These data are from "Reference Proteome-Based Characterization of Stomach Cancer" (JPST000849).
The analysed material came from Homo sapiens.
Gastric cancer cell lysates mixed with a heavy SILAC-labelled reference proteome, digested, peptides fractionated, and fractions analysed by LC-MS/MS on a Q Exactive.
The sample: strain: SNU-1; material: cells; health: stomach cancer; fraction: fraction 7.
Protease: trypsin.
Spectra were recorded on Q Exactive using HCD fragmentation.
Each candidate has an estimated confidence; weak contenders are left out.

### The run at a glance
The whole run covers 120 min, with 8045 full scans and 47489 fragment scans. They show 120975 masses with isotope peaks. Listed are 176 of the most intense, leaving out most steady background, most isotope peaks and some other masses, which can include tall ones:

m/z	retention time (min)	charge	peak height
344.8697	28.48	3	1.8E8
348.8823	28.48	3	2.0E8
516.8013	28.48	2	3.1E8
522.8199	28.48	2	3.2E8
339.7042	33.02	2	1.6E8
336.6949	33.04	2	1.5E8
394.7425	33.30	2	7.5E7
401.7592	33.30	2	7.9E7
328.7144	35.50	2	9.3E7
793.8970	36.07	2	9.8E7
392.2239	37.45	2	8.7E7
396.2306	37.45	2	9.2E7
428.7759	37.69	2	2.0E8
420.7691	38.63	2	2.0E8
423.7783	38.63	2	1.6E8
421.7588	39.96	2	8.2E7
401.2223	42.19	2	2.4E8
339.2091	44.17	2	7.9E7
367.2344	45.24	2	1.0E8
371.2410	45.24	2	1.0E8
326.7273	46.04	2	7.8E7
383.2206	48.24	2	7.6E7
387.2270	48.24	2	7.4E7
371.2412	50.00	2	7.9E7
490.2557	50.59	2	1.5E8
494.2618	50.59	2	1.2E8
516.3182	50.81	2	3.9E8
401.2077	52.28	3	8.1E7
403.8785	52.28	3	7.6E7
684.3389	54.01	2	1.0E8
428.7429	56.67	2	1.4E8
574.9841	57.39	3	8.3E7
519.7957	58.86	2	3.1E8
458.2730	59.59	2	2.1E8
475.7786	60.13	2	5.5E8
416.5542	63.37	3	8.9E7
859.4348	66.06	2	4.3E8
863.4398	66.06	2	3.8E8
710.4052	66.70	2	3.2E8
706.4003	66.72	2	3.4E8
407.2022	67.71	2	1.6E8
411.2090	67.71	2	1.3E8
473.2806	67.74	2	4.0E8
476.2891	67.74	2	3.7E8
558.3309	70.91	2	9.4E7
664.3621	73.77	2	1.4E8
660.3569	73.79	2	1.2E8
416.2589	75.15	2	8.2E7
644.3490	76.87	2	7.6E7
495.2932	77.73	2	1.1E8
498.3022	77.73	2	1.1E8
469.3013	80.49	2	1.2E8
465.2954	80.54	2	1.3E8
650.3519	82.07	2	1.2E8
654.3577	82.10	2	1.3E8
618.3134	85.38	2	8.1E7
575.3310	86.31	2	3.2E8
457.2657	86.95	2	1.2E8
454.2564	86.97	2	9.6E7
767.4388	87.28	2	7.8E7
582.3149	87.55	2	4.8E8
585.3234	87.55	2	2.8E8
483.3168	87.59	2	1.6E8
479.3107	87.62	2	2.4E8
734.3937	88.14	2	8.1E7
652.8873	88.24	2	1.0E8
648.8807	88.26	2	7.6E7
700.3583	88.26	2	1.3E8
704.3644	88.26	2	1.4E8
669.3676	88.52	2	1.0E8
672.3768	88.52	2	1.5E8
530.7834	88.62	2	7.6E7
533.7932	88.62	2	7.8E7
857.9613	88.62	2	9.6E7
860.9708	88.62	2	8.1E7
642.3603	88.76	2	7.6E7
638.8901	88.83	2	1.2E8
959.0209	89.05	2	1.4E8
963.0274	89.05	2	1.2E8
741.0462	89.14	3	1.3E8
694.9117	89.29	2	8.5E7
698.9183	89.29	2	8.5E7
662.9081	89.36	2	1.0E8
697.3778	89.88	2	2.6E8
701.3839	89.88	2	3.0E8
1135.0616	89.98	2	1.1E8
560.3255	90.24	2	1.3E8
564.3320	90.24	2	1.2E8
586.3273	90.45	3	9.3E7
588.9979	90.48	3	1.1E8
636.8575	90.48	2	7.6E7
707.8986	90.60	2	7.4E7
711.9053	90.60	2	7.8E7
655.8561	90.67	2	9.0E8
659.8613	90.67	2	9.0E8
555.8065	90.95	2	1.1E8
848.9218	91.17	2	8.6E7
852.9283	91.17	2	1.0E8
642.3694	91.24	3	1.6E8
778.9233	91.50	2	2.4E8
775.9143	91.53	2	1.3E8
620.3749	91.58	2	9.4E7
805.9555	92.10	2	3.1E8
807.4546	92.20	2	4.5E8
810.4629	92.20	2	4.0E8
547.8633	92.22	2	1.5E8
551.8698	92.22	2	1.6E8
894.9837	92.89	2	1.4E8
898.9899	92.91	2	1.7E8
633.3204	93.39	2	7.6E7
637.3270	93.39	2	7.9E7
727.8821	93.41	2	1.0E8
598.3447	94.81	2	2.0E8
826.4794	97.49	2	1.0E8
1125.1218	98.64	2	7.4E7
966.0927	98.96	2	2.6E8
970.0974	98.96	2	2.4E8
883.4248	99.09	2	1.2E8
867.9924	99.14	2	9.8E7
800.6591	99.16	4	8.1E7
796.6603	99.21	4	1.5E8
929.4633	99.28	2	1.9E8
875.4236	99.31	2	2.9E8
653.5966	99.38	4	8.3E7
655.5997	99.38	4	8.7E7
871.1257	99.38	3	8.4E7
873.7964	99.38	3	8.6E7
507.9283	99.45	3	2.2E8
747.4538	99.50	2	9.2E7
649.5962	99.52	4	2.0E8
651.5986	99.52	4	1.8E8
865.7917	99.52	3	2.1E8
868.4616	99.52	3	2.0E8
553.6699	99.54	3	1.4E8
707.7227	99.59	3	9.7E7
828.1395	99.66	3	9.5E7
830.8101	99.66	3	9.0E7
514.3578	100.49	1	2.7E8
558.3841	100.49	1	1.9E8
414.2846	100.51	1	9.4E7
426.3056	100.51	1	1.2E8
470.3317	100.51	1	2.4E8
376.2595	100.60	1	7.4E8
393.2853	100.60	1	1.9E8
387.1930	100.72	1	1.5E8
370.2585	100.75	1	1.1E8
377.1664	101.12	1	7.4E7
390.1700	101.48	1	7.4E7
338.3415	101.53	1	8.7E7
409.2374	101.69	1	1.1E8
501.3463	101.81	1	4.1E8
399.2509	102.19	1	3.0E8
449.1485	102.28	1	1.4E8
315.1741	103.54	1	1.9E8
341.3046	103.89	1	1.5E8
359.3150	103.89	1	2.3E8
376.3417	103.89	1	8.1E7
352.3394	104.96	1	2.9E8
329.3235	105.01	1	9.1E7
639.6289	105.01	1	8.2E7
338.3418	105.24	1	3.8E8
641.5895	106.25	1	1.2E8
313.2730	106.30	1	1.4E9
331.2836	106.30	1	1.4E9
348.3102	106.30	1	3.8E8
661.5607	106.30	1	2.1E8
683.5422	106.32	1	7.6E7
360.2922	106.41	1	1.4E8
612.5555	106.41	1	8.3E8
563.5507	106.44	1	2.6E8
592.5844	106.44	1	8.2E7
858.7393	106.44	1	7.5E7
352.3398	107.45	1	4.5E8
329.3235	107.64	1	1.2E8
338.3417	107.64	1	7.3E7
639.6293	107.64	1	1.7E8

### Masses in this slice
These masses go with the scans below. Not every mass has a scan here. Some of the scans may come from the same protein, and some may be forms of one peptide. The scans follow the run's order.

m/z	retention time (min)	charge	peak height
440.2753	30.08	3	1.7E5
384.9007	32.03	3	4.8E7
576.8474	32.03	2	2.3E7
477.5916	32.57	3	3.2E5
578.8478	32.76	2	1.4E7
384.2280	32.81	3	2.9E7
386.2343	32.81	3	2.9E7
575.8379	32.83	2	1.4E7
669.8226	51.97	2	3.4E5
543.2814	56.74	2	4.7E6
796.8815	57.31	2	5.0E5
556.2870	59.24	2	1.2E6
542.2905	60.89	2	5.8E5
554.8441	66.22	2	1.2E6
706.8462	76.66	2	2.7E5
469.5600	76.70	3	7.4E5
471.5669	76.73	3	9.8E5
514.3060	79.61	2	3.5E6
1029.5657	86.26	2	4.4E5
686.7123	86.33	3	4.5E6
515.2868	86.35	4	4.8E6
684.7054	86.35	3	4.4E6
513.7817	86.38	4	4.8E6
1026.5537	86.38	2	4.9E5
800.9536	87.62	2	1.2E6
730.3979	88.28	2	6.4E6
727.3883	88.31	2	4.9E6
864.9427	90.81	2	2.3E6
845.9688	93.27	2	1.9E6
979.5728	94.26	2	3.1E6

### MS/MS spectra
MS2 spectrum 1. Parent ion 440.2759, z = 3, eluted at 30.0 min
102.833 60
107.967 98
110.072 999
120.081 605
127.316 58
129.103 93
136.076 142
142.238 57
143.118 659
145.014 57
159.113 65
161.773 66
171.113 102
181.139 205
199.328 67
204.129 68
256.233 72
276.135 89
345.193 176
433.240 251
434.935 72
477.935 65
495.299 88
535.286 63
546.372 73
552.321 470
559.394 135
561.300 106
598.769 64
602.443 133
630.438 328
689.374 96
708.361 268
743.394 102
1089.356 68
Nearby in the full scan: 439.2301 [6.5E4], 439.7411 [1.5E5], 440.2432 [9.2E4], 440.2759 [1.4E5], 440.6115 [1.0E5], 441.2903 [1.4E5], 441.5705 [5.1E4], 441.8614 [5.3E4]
Peak annotations:
- y1, 181.139
- y4, 495.299
- y5, 552.321
- y6, 689.374
- y6++, 345.193
- b5, 559.394
- b6, 630.438
- y5-NH3, 535.286
- y7-NH3, 743.394
- a6, 602.443
- imm H, 110.072
Best hit: R(+6)VLIAAHGNSLR(+6)
Reliability: 80%
Also possible: none close

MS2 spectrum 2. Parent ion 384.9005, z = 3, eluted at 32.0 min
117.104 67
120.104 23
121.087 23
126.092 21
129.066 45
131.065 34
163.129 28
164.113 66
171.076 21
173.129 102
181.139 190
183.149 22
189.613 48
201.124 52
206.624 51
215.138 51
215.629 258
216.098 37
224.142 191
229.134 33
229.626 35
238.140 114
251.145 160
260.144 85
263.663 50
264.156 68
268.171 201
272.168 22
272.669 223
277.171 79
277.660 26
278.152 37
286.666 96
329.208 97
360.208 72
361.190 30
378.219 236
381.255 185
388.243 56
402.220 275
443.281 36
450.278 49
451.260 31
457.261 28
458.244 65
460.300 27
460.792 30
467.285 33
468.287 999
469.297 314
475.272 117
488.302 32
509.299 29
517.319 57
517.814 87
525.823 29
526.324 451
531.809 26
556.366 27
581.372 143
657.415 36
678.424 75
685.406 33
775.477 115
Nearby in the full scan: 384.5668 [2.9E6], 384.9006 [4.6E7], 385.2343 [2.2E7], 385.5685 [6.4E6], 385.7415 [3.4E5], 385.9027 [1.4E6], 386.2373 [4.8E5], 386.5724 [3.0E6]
Peak annotations:
- y1, 181.139
- y2, 268.171
- y3, 381.255
- y4, 468.287
- y5, 581.372
- y6, 678.424
- y7, 775.477
- y7++, 388.243
- y9++, 526.324
- b2, 216.098
- b3, 378.219
- b3++, 189.613
- b4, 475.272
- b4++, 238.140
- b5++, 286.666
- b6, 685.406
- y1-H2O, 163.129
- y1-NH3, 164.113
- y2-NH3, 251.145
- y4-H2O, 450.278
- y4-NH3, 451.260
- y8-H2O++, 460.300
- y8-NH3++, 460.792
- y9-H2O++, 517.319
- y9-NH3++, 517.814
- b3-H2O, 360.208
- b3-NH3, 361.190
- b4-H2O, 457.261
- b4-NH3, 458.244
- b4-H2O++, 229.134
- b4-NH3++, 229.626
- b5-H2O++, 277.660
- b5-NH3++, 278.152
- a6, 657.415
- internal-LS-CO, 173.129
- internal-LS, 201.124
- internal-NR(+6), 277.171
Best hit: TNR(+6)PPLSLSR(+6)
Reliability: 99%
Also possible: none close

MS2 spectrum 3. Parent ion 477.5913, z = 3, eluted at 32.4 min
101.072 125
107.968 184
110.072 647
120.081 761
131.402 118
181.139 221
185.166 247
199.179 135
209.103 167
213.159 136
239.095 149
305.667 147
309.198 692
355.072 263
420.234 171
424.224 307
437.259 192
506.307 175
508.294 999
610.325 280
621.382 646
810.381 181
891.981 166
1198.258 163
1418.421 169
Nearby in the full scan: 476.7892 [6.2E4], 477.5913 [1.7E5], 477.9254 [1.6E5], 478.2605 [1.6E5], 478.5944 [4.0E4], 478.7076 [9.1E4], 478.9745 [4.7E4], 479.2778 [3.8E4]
Peak annotations:
- y1, 181.139
- y2, 309.198
- y3, 437.259
- y4, 508.294
- y5, 621.382
- b8, 810.381
- y3-NH3, 420.234
- internal-AH, 209.103
- imm Q, 101.072
- imm H, 110.072
- imm F, 120.081
Best hit: APAHAQSFLAQQR(+6)
Reliability: 90%
Also possible: none close

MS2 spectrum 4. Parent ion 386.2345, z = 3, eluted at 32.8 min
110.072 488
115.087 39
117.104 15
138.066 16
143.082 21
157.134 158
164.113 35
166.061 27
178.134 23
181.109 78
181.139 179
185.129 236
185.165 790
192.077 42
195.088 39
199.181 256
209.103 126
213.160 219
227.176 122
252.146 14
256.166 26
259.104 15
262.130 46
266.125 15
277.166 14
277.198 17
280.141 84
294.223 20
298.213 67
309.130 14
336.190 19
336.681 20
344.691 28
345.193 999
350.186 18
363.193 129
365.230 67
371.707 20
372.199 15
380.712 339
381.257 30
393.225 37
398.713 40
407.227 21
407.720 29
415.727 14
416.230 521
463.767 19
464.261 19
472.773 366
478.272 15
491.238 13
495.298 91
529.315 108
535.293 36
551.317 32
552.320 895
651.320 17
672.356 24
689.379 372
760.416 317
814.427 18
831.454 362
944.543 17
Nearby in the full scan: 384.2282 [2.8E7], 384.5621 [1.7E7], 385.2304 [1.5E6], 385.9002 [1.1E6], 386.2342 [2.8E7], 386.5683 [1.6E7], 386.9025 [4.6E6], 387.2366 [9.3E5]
Peak annotations:
- y1, 181.139
- y2, 294.223
- y3, 381.257
- y4, 495.298
- y5, 552.320
- y6, 689.379
- y6++, 345.193
- y7, 760.416
- y7++, 380.712
- y8, 831.454
- y8++, 416.230
- y9, 944.543
- y9++, 472.773
- y10++, 529.315
- b2, 213.160
- y1-NH3, 164.113
- y2-NH3, 277.198
- y4-NH3, 478.272
- y5-NH3, 535.293
- y6-NH3, 672.356
- y6-H2O++, 336.190
- y6-NH3++, 336.681
- y7-H2O++, 371.707
- y7-NH3++, 372.199
- y8-NH3, 814.427
- y8-H2O++, 407.227
- y8-NH3++, 407.720
- y9-H2O++, 463.767
- y9-NH3++, 464.261
- a2, 185.165
- internal-AA-CO, 115.087
- internal-AA, 143.082
- internal-IA-CO, 157.134
- internal-AH-CO, 181.109
- internal-IA, 185.129
- internal-HG, 195.088
- internal-LI-CO, 199.181
- internal-AH, 209.103
- internal-LI, 227.176
- internal-IAA, 256.166
- internal-GNS, 259.104
- internal-AHG, 266.125
- internal-AAH, 280.141
- internal-LIA, 298.213
- internal-HGN, 309.130
- internal-IAAH, 393.225
- imm H, 110.072
Best hit: VLIAAHGNSLR(+6)
Reliability: 99%
Also possible: none close

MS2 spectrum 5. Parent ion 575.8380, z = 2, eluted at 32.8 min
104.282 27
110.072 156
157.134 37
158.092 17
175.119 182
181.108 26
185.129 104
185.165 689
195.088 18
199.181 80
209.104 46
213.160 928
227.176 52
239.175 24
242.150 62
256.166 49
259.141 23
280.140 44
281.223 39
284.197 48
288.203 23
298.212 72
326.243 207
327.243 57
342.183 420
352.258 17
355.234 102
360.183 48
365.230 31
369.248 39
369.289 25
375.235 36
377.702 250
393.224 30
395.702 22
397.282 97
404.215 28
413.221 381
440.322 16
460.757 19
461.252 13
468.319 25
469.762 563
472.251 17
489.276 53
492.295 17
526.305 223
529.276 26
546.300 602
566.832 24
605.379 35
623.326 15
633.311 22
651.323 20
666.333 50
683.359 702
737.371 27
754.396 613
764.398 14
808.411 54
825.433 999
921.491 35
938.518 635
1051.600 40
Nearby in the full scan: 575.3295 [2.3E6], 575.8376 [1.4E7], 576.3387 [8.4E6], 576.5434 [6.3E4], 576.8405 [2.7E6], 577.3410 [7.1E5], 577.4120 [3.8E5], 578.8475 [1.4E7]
Compared with scan 4, this peptide measures about 6.02 Da lighter. Recurring here: that scan's b2. Shifted by that mass: scan 4's y1 to 175.119, y2 to 288.203, y3 to 375.235, y4 to 489.276, y5 to 546.300.
Peak annotations:
- y1, 175.119
- y2, 288.203
- y3, 375.235
- y4, 489.276
- y5, 546.300
- y6, 683.359
- y6++, 342.183
- y7, 754.396
- y7++, 377.702
- y8, 825.433
- y8++, 413.221
- y9, 938.518
- y9++, 469.762
- y10, 1051.600
- y10++, 526.305
- b2, 213.160
- b3, 326.243
- b4, 397.282
- b5, 468.319
- b6, 605.379
- y1-NH3, 158.092
- y4-NH3, 472.251
- y5-NH3, 529.276
- y6-NH3, 666.333
- y7-NH3, 737.371
- y8-NH3, 808.411
- y8-H2O++, 404.215
- y9-NH3, 921.491
- y9-H2O++, 460.757
- y9-NH3++, 461.252
- a2, 185.165
- a4, 369.289
- a5, 440.322
- parent-H2O++, 566.832
- internal-IA-CO, 157.134
- internal-AH-CO, 181.108
- internal-IA, 185.129
- internal-HG, 195.088
- internal-LI-CO, 199.181
- internal-AH, 209.104
- internal-LI, 227.176
- internal-IAA, 256.166
- internal-AAH, 280.140
- internal-LIA, 298.212
- internal-LIAA, 369.248
- internal-IAAH, 393.224
- imm H, 110.072
Best hit: VLIAAHGNSLR
Reliability: 99%
Also possible: none close

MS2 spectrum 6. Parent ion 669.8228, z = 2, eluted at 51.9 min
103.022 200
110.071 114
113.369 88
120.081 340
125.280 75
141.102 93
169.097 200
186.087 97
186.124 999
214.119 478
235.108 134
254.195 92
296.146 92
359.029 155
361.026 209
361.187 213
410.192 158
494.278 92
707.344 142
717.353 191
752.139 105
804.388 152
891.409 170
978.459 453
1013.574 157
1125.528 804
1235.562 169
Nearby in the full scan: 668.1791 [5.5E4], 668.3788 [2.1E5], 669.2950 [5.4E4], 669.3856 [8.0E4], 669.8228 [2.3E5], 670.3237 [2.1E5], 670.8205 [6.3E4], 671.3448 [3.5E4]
Peak annotations:
- y7, 717.353
- y8, 804.388
- y9, 891.409
- y10, 978.459
- y11, 1125.528
- b2, 214.119
- b3, 361.187
- a2, 186.124
- internal-FS, 235.108
- imm F, 120.081
Best hit: NVFSSSGTSFSGR(+6)
Reliability: 90%
Also possible: none close

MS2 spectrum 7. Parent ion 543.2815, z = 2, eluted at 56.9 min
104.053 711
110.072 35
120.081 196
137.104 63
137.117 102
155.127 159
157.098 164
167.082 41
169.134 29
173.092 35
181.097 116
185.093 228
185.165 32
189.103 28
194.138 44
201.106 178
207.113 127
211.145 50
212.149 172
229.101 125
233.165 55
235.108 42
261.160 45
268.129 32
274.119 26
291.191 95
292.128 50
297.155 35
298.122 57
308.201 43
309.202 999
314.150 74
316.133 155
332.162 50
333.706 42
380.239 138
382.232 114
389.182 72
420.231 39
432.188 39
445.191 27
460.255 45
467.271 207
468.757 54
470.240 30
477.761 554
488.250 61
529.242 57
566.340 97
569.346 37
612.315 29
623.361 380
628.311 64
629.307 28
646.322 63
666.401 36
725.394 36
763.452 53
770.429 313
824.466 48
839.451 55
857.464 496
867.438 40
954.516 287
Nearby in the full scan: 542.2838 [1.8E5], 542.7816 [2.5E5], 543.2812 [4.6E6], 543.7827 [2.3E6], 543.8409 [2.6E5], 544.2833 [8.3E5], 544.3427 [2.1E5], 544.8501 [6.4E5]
Peak annotations:
- y1, 155.127
- y2, 212.149
- y3, 309.202
- y4, 380.239
- y5, 467.271
- y6, 566.340
- y7, 623.361
- y8, 770.429
- y9, 857.464
- y10, 954.516
- y10++, 477.761
- b2, 229.101
- b3, 316.133
- y1-H2O, 137.117
- y2-H2O, 194.138
- y3-H2O, 291.191
- y9-H2O, 839.451
- y9-H2O++, 420.231
- y10-H2O++, 468.757
- b3-H2O, 298.122
- b4-H2O, 445.191
- a2, 201.106
- internal-GV, 157.098
- internal-PS-H2O, 167.082
- internal-PS, 185.093
- internal-SF-CO, 207.113
- internal-SF, 235.108
- internal-SFG-H2O, 274.119
- internal-SFG, 292.128
- internal-PSF-H2O, 314.150
- internal-PSF, 332.162
- internal-PSFG, 389.182
- internal-PSFGV, 488.250
- imm M, 104.053
- imm F, 120.081
Best hit: MPSFGVSAPGK(+8)
Reliability: 99%
Also possible: none close

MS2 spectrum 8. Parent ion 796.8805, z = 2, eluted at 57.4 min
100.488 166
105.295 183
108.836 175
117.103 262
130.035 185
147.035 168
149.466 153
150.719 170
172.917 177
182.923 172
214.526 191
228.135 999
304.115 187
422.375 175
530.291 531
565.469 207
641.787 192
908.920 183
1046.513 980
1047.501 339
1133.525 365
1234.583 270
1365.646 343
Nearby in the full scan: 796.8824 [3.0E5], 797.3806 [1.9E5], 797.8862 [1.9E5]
Peak annotations:
- y4, 530.291
- y10, 1046.513
- y11, 1133.525
- y12, 1234.583
- y13, 1365.646
- b2, 228.135
Best hit: VQMTSPSSTGSPMFK(+8)
Reliability: 90%
Also possible: none close

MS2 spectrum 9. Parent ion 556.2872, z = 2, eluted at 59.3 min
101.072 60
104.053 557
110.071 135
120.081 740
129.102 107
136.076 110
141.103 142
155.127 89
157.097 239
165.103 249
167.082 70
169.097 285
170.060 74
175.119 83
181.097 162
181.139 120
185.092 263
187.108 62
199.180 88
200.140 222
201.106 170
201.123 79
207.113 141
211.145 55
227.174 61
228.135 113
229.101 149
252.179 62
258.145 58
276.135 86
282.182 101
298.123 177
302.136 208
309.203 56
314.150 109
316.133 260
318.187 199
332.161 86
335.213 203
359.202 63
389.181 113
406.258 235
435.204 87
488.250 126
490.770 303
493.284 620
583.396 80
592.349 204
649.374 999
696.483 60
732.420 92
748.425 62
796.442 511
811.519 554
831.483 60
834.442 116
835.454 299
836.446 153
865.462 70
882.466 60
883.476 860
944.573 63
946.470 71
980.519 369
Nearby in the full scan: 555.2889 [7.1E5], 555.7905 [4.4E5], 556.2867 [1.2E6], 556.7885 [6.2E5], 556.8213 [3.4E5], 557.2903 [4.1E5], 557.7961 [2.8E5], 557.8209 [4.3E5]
Peak annotations:
- y1, 181.139
- y3, 335.213
- y5, 493.284
- y6, 592.349
- y7, 649.374
- y8, 796.442
- y9, 883.476
- y10, 980.519
- y10++, 490.770
- b2, 229.101
- b3, 316.133
- y3-NH3, 318.187
- y9-H2O, 865.462
- b3-H2O, 298.123
- a2, 201.106
- internal-GV-CO, 129.102
- internal-AP-CO, 141.103
- internal-GV, 157.097
- internal-PS-H2O, 167.082
- internal-AP, 169.097
- internal-PS, 185.092
- internal-VS, 187.108
- internal-VSA, 258.145
- internal-PSF-H2O, 314.150
- internal-PSF, 332.161
- internal-PSFG, 389.181
- internal-PSFGV, 488.250
- imm M, 104.053
- imm F, 120.081
Best hit: MPSFGVSAPGR(+6)
Reliability: 99%
Also possible: none close

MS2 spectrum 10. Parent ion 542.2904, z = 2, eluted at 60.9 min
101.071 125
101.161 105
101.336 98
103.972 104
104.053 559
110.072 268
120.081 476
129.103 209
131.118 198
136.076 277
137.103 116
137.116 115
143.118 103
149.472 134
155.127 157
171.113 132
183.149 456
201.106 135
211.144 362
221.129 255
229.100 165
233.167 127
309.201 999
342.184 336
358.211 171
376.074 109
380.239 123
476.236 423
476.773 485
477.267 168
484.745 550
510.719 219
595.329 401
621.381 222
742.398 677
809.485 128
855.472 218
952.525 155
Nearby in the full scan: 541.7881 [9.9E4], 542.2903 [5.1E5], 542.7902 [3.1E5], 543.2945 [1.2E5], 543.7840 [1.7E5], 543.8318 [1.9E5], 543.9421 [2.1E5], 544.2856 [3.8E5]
Peak annotations:
- y1, 155.127
- y3, 309.201
- y4, 380.239
- y7, 595.329
- y8, 742.398
- y9, 855.472
- y10, 952.525
- y10++, 476.773
- b2, 229.100
- b3, 342.184
- y1-H2O, 137.116
- a2, 201.106
- internal-PL-CO, 183.149
- internal-PL, 211.144
- internal-PLF, 358.211
- imm M, 104.053
- imm F, 120.081
Best hit: MPLFGASAPGK(+8)
Reliability: 99%
Also possible: none close

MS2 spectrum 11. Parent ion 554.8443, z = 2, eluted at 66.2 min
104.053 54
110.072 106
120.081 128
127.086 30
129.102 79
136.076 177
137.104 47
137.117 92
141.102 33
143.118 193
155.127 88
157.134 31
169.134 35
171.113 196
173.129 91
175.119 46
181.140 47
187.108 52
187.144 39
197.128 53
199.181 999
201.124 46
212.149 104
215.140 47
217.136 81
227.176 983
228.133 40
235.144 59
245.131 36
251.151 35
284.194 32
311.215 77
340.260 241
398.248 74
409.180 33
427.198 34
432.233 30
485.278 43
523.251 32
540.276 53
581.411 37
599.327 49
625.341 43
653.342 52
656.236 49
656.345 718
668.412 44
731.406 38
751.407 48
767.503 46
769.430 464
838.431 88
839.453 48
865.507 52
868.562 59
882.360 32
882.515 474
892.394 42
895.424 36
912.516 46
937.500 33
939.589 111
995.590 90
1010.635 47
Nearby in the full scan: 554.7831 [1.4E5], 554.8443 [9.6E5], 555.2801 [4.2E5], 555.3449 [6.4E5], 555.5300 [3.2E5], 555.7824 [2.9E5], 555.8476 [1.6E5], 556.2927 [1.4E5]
Peak annotations:
- y1, 155.127
- y2, 212.149
- y3, 311.215
- y4, 398.248
- y5, 485.278
- y6, 599.327
- y7, 656.345
- y8, 769.430
- y9, 882.515
- y10, 995.590
- b2, 227.176
- b3, 340.260
- y1-H2O, 137.117
- a2, 199.181
- internal-IG-CO, 143.118
- internal-IG, 171.113
- internal-SV, 187.108
Best hit: LLIIGNSSVGK(+8)
Reliability: 35%
Also possible: LLLIGNSSVGK(+8) (confidence 30%); ILIIGNSSVGK(+8) (confidence 30%)
Leucine and isoleucine cannot be told apart here.

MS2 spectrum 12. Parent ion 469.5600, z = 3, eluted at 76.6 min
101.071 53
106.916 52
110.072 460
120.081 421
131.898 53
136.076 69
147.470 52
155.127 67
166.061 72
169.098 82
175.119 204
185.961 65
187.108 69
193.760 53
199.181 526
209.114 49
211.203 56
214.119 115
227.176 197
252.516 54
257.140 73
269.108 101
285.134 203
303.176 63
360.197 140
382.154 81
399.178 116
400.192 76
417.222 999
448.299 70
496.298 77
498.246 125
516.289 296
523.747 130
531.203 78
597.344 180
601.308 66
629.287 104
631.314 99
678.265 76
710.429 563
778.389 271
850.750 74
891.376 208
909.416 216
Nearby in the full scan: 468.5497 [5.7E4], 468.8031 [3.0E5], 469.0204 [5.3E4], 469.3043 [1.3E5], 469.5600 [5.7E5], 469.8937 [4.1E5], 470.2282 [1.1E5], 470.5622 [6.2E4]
Peak annotations:
- y1, 175.119
- y2, 303.176
- y3, 360.197
- y4, 417.222
- y4++, 209.114
- y5, 516.289
- y6, 631.314
- y7, 778.389
- y8, 909.416
- y9++, 523.747
- b2, 214.119
- b4, 498.246
- b5, 629.287
- b7, 891.376
- y4-NH3, 400.192
- internal-FH-CO, 257.140
- internal-HM, 269.108
- internal-FH, 285.134
- internal-NFH, 399.178
- internal-HMFD, 531.203
- imm Q, 101.071
- imm H, 110.072
- imm F, 120.081
Best hit: VNFHMFDVGGQR
Reliability: 99%
Also possible: none close

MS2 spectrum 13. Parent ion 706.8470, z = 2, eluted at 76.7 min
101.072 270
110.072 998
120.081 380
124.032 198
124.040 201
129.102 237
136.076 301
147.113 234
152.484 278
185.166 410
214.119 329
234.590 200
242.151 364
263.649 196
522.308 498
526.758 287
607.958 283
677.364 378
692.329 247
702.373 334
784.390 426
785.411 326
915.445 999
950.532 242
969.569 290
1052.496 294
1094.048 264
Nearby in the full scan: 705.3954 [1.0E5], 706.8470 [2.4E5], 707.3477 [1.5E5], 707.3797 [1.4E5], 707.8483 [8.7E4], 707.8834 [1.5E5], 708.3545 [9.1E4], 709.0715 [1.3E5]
Relative to scan 12, this peptide measures about 6.02 Da heavier. Shared peaks include that scan's b2. Moved by the same mass, divided by the ion's charge: that scan's y5 to 522.308, y8 to 915.445, y9++ to 526.758.
Peak annotations:
- y5, 522.308
- y7, 784.390
- y8, 915.445
- y9, 1052.496
- y9++, 526.758
- b2, 214.119
- imm Q, 101.072
- imm H, 110.072
- imm F, 120.081
Best hit: VNFHMFDVGGQR(+6)
Reliability: 90%
Also possible: none close

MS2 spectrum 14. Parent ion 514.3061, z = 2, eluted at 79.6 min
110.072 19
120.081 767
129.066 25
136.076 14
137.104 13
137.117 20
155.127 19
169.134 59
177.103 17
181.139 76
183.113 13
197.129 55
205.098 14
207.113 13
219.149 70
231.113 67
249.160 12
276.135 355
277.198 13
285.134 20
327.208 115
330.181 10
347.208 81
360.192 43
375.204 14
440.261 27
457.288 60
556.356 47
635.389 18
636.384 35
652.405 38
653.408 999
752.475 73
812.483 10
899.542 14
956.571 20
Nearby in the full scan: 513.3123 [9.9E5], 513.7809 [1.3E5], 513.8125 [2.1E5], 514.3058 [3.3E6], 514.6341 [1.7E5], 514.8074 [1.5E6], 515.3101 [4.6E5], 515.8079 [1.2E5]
Peak annotations:
- y1, 181.139
- y3, 457.288
- y4, 556.356
- y5, 653.408
- y5++, 327.208
- y6, 752.475
- y7, 899.542
- y8, 956.571
- b2, 129.066
- b3, 276.135
- b4, 375.204
- y2-NH3, 277.198
- y3-NH3, 440.261
- y5-NH3, 636.384
- a4, 347.208
- internal-VP-CO, 169.134
- internal-GF-CO, 177.103
- internal-VP, 197.129
- internal-GF, 205.098
- internal-PVY, 360.192
- imm F, 120.081
- imm Y, 136.076
Best hit: AGFVPVYLR(+6)
Reliability: 99%
Also possible: none close

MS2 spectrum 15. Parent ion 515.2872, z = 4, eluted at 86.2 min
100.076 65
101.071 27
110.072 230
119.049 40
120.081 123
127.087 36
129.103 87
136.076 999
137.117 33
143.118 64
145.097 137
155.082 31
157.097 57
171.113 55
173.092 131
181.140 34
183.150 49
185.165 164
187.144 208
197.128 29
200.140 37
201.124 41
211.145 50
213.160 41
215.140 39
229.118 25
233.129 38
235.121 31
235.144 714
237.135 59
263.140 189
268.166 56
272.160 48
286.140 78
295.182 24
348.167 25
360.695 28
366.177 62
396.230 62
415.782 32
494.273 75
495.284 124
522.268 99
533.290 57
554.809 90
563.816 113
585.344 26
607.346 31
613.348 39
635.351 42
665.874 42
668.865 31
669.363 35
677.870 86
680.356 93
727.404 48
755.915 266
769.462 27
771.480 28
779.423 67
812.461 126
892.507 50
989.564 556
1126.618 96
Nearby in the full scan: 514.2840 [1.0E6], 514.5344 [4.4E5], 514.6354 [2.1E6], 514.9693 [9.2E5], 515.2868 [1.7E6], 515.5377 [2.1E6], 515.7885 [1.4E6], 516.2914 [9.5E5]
Peak annotations:
- y1, 181.140
- y2, 295.182
- y3, 396.230
- y4, 533.290
- y5, 680.356
- y6, 779.423
- y7, 892.507
- y8, 989.564
- y8++, 495.284
- y9, 1126.618
- y9++, 563.816
- y10++, 613.348
- y11++, 677.870
- y12++, 727.404
- y13++, 755.915
- y14++, 812.461
- b2, 263.140
- y9-H2O++, 554.809
- y11-H2O++, 668.865
- y11-NH3++, 669.363
- a2, 235.144
- internal-GV-CO, 129.103
- internal-VA-CO, 143.118
- internal-AT-CO, 145.097
- internal-AT-H2O, 155.082
- internal-GV, 157.097
- internal-VA, 171.113
- internal-AT, 173.092
- internal-PL-CO, 183.150
- internal-LV-CO, 185.165
- internal-TL-CO, 187.144
- internal-TL-H2O, 197.128
- internal-VE-CO, 201.124
- internal-PL, 211.145
- internal-LV, 213.160
- internal-TL, 215.140
- internal-VE, 229.118
- internal-HP, 235.121
- internal-VH, 237.135
- internal-VAT, 272.160
- internal-GVE, 286.140
- internal-EVH-H2O, 348.167
- internal-EVH, 366.177
- imm H, 110.072
- imm F, 120.081
- imm Y, 136.076
Best hit: YVATLGVEVHPLVFHTNR(+6)
Reliability: 99%
Also possible: none close

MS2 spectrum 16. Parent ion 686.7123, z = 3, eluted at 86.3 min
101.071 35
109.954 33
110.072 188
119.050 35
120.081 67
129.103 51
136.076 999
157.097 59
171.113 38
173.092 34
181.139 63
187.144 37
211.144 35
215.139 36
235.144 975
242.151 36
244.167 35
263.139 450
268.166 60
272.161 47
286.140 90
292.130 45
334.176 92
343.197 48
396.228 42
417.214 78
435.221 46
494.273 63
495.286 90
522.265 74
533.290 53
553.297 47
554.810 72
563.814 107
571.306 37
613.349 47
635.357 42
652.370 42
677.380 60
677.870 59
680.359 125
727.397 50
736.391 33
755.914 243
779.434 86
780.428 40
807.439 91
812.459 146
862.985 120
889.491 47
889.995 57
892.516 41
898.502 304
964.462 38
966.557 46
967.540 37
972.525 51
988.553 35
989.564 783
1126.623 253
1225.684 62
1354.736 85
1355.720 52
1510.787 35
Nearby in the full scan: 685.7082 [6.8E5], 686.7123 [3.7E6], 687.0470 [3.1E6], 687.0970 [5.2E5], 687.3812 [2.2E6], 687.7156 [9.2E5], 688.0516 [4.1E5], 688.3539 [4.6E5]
Same neutral mass as scan 15, in a different charge state and at about the same time. The peaks in common include that scan's y8, y8++, y9, y9++, y10++, y11++, y13++ and y14++.
Peak annotations:
- y1, 181.139
- y3, 396.228
- y4, 533.290
- y5, 680.359
- y6, 779.434
- y7, 892.516
- y8, 989.564
- y8++, 495.286
- y9, 1126.623
- y9++, 563.814
- y10, 1225.684
- y10++, 613.349
- y11, 1354.736
- y11++, 677.870
- y13++, 755.914
- y14++, 812.459
- y15++, 862.985
- y16++, 898.502
- b2, 263.139
- b3, 334.176
- b4, 435.221
- y9-H2O++, 554.810
- y16-H2O++, 889.491
- y16-NH3++, 889.995
- b4-H2O, 417.214
- a2, 235.144
- internal-GV-CO, 129.103
- internal-GV, 157.097
- internal-VA, 171.113
- internal-AT, 173.092
- internal-TL-CO, 187.144
- internal-PL, 211.144
- internal-TL, 215.139
- internal-VAT, 272.161
- internal-GVE, 286.140
- internal-ATLG, 343.197
- imm H, 110.072
- imm F, 120.081
- imm Y, 136.076
Best hit: YVATLGVEVHPLVFHTNR(+6)
Reliability: 99%
Also possible: none close

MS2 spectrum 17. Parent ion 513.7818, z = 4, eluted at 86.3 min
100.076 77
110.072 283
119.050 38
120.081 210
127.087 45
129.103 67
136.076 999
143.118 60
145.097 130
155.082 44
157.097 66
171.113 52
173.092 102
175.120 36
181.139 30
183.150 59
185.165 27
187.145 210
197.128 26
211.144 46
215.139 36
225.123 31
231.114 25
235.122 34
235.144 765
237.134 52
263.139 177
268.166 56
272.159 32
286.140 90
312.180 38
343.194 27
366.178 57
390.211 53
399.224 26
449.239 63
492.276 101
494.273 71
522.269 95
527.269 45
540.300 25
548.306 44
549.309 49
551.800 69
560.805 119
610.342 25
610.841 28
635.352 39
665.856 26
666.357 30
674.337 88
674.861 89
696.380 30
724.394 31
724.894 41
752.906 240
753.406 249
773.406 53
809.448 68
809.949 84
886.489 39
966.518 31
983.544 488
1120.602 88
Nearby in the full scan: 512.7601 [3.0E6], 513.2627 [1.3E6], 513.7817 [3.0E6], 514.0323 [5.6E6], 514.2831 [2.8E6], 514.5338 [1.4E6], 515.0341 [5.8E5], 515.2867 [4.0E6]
Compared with scan 16, the neutral mass is about 6.02 Da lighter. Recurring here: scan 16's b2. Moved by the same mass: that scan's y1 to 175.120, y3 to 390.211, y4 to 527.269, y5 to 674.337, y6 to 773.406.
Peak annotations:
- y1, 175.120
- y3, 390.211
- y4, 527.269
- y5, 674.337
- y6, 773.406
- y7, 886.489
- y8, 983.544
- y8++, 492.276
- y9, 1120.602
- y9++, 560.805
- y10++, 610.342
- y11++, 674.861
- y12++, 724.394
- y13++, 752.906
- y14++, 809.448
- b2, 263.139
- b5, 548.306
- y8-NH3, 966.518
- y9-H2O++, 551.800
- y11-H2O++, 665.856
- a2, 235.144
- internal-GV-CO, 129.103
- internal-VA-CO, 143.118
- internal-AT-CO, 145.097
- internal-AT-H2O, 155.082
- internal-GV, 157.097
- internal-VA, 171.113
- internal-AT, 173.092
- internal-PL-CO, 183.150
- internal-TL-CO, 187.145
- internal-TL-H2O, 197.128
- internal-PL, 211.144
- internal-TL, 215.139
- internal-VH, 237.134
- internal-VAT, 272.159
- internal-GVE, 286.140
- internal-EVH, 366.178
- internal-LGVE, 399.224
- imm H, 110.072
- imm F, 120.081
- imm Y, 136.076
- y10++ isotope, 610.841
- y11-H2O++ isotope, 666.357
- y12++ isotope, 724.894
- y13++ isotope, 753.406
- y14++ isotope, 809.949
Best hit: YVATLGVEVHPLVFHTNR
Reliability: 99%
Also possible: none close

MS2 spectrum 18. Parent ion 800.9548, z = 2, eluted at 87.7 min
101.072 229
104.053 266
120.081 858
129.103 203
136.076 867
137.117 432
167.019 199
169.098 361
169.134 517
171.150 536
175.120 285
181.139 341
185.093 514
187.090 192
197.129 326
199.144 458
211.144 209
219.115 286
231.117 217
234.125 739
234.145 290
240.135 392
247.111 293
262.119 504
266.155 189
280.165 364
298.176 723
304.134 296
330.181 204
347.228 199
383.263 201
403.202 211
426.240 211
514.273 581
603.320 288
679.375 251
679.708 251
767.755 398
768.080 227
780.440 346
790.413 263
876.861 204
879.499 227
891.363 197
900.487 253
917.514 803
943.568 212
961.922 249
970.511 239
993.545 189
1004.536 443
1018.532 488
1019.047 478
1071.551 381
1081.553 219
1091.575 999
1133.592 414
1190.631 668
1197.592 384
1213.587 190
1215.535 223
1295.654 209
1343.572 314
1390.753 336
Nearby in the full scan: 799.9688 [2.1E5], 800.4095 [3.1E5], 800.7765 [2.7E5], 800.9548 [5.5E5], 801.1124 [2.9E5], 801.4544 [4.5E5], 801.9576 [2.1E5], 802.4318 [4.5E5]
Peak annotations:
- y1, 181.139
- y8, 917.514
- y9, 1004.536
- y10, 1091.575
- y11, 1190.631
- y13, 1390.753
- b2, 211.144
- b3, 298.176
- y8-NH3, 900.487
- b3-H2O, 280.165
Best hit: IPSIVSSPLNSPLDR(+6)
Reliability: 99%
Also possible: none close

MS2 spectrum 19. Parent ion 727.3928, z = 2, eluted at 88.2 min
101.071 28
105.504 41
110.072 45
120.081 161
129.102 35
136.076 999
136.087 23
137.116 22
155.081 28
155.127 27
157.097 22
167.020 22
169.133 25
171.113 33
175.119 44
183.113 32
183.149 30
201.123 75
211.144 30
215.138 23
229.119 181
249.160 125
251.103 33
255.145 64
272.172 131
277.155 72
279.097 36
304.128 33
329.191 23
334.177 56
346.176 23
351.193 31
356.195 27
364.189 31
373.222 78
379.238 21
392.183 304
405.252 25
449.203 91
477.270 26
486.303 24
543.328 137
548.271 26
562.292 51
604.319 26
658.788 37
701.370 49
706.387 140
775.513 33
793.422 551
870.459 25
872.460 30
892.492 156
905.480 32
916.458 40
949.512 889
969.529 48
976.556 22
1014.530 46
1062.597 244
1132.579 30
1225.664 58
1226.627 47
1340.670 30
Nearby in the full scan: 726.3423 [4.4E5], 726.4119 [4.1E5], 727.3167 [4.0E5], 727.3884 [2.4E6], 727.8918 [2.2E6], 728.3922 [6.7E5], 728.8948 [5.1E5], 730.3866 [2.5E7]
Peak annotations:
- y1, 175.119
- y2, 272.172
- y3, 373.222
- y4, 486.303
- y5, 543.328
- y6, 706.387
- y7, 793.422
- y8, 892.492
- y9, 949.512
- y10, 1062.597
- y11, 1225.664
- y12, 1340.670
- b2, 229.119
- b3, 392.183
- b5, 562.292
- y2-NH3, 255.145
- y3-NH3, 356.195
- y11-H2O++, 604.319
- a2, 201.123
- a3, 364.189
- internal-GV-CO, 129.102
- internal-GV, 157.097
- internal-LG, 171.113
- internal-LT, 215.138
- internal-YL-CO, 249.160
- internal-SY, 251.103
- internal-YL, 277.155
- internal-DY, 279.097
- internal-YLG, 334.177
- internal-DYLG, 449.203
- imm Y, 136.076
Best hit: LDYLGVSYGLTPR
Reliability: 90%
Also possible: none close

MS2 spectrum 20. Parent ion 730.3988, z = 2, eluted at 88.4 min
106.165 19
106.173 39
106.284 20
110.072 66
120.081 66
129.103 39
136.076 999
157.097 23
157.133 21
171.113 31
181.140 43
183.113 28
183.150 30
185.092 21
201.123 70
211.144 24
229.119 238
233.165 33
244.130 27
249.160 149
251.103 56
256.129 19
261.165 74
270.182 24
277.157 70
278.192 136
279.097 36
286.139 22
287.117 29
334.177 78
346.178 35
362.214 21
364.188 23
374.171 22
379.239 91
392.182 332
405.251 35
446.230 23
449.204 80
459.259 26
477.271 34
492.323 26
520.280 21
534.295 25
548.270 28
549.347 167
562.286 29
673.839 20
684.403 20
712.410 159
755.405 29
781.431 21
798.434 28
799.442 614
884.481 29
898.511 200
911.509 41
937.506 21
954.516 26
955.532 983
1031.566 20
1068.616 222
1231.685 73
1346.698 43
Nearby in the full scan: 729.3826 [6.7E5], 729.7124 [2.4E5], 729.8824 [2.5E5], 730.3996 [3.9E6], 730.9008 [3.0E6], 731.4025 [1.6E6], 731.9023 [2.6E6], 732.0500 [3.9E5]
Against scan 19, this peptide measures about 6.01 Da heavier. Recurring here: scan 19's b2, b3 and b5. Moved by the same mass: scan 19's y2 to 278.192, y3 to 379.239, y4 to 492.323, y5 to 549.347, y6 to 712.410.
Peak annotations:
- y1, 181.140
- y2, 278.192
- y3, 379.239
- y4, 492.323
- y5, 549.347
- y6, 712.410
- y7, 799.442
- y8, 898.511
- y9, 955.532
- y10, 1068.616
- y11, 1231.685
- y12, 1346.698
- b2, 229.119
- b3, 392.182
- b5, 562.286
- y2-NH3, 261.165
- y3-NH3, 362.214
- y7-H2O, 781.431
- b3-H2O, 374.171
- a2, 201.123
- a3, 364.188
- a5, 534.295
- internal-GV-CO, 129.103
- internal-GV, 157.097
- internal-LG, 171.113
- internal-GVS, 244.130
- internal-YL-CO, 249.160
- internal-SY, 251.103
- internal-LGV, 270.182
- internal-YL, 277.157
- internal-DY, 279.097
- internal-YLG, 334.177
- internal-DYLG, 449.204
- imm Y, 136.076
Best hit: LDYLGVSYGLTPR(+6)
Reliability: 99%
Also possible: none close

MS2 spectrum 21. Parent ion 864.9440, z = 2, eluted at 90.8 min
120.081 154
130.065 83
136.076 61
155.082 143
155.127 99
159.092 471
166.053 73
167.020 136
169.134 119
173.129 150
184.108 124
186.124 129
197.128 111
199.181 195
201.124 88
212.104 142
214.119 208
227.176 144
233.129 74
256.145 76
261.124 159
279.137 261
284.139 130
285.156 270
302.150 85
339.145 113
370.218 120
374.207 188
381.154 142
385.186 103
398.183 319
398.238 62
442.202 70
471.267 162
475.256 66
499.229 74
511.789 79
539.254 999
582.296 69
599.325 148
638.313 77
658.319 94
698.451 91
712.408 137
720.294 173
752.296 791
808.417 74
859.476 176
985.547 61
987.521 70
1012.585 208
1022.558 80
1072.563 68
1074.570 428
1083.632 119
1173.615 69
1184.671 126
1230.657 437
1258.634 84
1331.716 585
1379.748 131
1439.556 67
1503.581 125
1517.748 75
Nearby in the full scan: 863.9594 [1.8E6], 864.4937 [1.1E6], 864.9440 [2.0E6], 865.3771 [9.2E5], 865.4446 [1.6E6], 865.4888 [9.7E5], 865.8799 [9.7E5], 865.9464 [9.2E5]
Peak annotations:
- y1, 155.127
- y3, 370.218
- y4, 471.267
- y5, 599.325
- y6, 712.408
- y7, 859.476
- y9, 1074.570
- y11, 1230.657
- y12, 1331.716
- b2, 212.104
- b3, 398.183
- b4, 499.229
- b11, 1258.634
- y5-NH3, 582.296
- b3-NH3, 381.154
- a2, 184.108
- internal-PWT, 385.186
- imm F, 120.081
- imm W, 159.092
Best hit: NPWTGVSQFLQTSQK(+8)
Reliability: 99%
Also possible: none close

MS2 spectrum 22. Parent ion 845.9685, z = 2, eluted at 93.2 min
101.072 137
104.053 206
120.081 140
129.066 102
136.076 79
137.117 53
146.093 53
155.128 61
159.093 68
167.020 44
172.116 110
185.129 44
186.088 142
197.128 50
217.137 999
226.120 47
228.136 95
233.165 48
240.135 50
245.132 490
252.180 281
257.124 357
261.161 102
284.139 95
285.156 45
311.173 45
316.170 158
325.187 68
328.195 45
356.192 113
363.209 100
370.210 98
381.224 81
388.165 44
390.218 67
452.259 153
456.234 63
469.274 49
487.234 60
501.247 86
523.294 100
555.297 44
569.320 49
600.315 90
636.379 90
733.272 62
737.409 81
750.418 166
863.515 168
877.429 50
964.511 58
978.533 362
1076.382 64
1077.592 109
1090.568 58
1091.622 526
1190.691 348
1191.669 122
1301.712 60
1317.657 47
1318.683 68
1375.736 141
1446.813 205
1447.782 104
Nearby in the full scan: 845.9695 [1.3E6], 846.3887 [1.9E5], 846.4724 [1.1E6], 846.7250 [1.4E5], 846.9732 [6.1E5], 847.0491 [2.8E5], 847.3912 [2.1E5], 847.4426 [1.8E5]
Peak annotations:
- y1, 155.128
- y2, 252.180
- y3, 381.224
- y4, 452.259
- y5, 523.294
- y6, 636.379
- y7, 750.418
- y8, 863.515
- y9, 978.533
- y10, 1091.622
- y11, 1190.691
- y14, 1446.813
- b2, 245.132
- b3, 316.170
- b5, 501.247
- b6, 600.315
- y1-H2O, 137.117
- y3-H2O, 363.209
- y12-NH3, 1301.712
- a2, 217.137
- internal-AG, 129.066
- internal-IA, 185.129
- internal-GQ, 186.088
- internal-QV, 228.136
- internal-AGQ, 257.124
- internal-GQV, 285.156
- internal-AGQV, 356.192
- internal-IAGQ, 370.210
- imm Q, 101.072
- imm M, 104.053
Best hit: MIAGQVLDINLAAEPK(+8)
Reliability: 99%
Also possible: none close

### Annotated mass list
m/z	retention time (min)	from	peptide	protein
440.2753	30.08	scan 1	R(+6)VLIAAHGNSLR(+6) (uncertain)	PGAM2 (or a close relative), if the peptide is right
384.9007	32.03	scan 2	TNR(+6)PPLSLSR(+6)	RPL18
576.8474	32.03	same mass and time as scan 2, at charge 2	TNR(+6)PPLSLSR(+6)	RPL18
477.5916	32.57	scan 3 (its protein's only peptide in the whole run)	APAHAQSFLAQQR(+6)	HOOK2 (rests on one peptide)
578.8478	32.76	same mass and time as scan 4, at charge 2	VLIAAHGNSLR(+6)	PGAM2 (or a close relative)
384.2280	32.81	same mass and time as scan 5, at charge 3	VLIAAHGNSLR	PGAM2 (or a close relative)
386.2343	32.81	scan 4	VLIAAHGNSLR(+6)	PGAM2 (or a close relative)
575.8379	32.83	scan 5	VLIAAHGNSLR	PGAM2 (or a close relative)
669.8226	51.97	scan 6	NVFSSSGTSFSGR(+6)	NUP153
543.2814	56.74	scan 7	MPSFGVSAPGK(+8)	AHNAK2
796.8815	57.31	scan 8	VQMTSPSSTGSPMFK(+8)	NUP153
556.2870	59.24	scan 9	MPSFGVSAPGR(+6)	AHNAK2
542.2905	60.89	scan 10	MPLFGASAPGK(+8)	AHNAK2
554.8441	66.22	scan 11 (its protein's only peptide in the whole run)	LLIIGNSSVGK(+8) (I or L uncertain)	RAB3B (or a close relative) (rests on one peptide)
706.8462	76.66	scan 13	VNFHMFDVGGQR(+6)	GNAS (or a close relative)
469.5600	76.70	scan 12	VNFHMFDVGGQR	GNAS (or a close relative)
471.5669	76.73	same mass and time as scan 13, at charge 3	VNFHMFDVGGQR(+6)	GNAS (or a close relative)
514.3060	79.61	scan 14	AGFVPVYLR(+6)	NAT10
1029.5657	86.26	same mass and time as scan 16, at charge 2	YVATLGVEVHPLVFHTNR(+6)	RAN
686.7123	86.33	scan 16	YVATLGVEVHPLVFHTNR(+6)	RAN
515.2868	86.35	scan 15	YVATLGVEVHPLVFHTNR(+6)	RAN
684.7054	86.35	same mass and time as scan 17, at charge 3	YVATLGVEVHPLVFHTNR	RAN
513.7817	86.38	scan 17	YVATLGVEVHPLVFHTNR	RAN
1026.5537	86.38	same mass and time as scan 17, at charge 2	YVATLGVEVHPLVFHTNR	RAN
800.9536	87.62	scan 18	IPSIVSSPLNSPLDR(+6)	NUP153
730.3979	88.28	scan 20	LDYLGVSYGLTPR(+6)	NAT10
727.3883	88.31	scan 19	LDYLGVSYGLTPR	NAT10
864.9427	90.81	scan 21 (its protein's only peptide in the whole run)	NPWTGVSQFLQTSQK(+8)	PCYT2 (rests on one peptide)
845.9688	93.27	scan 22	MIAGQVLDINLAAEPK(+8)	HNRNPC
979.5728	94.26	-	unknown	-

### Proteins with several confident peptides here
- Scans 6, 8 and 18: 3 peptides of Nuclear pore complex protein Nup153 (NUP153, P49790). These scans cover residues 328-342, 512-526 and 1453-1465 of its 1475 residues.
- Scans 7, 9 and 10: 3 peptides of Protein AHNAK2 (AHNAK2, Q8IVF2). These scans cover residues 682-692, 840-850 and 1995-2005 of its 5795 residues.
- Scans 14, 19 and 20: 2 peptides of RNA cytidine acetyltransferase (NAT10, Q9H0A0). These scans cover residues 706-718 and 726-734 of its 1025 residues.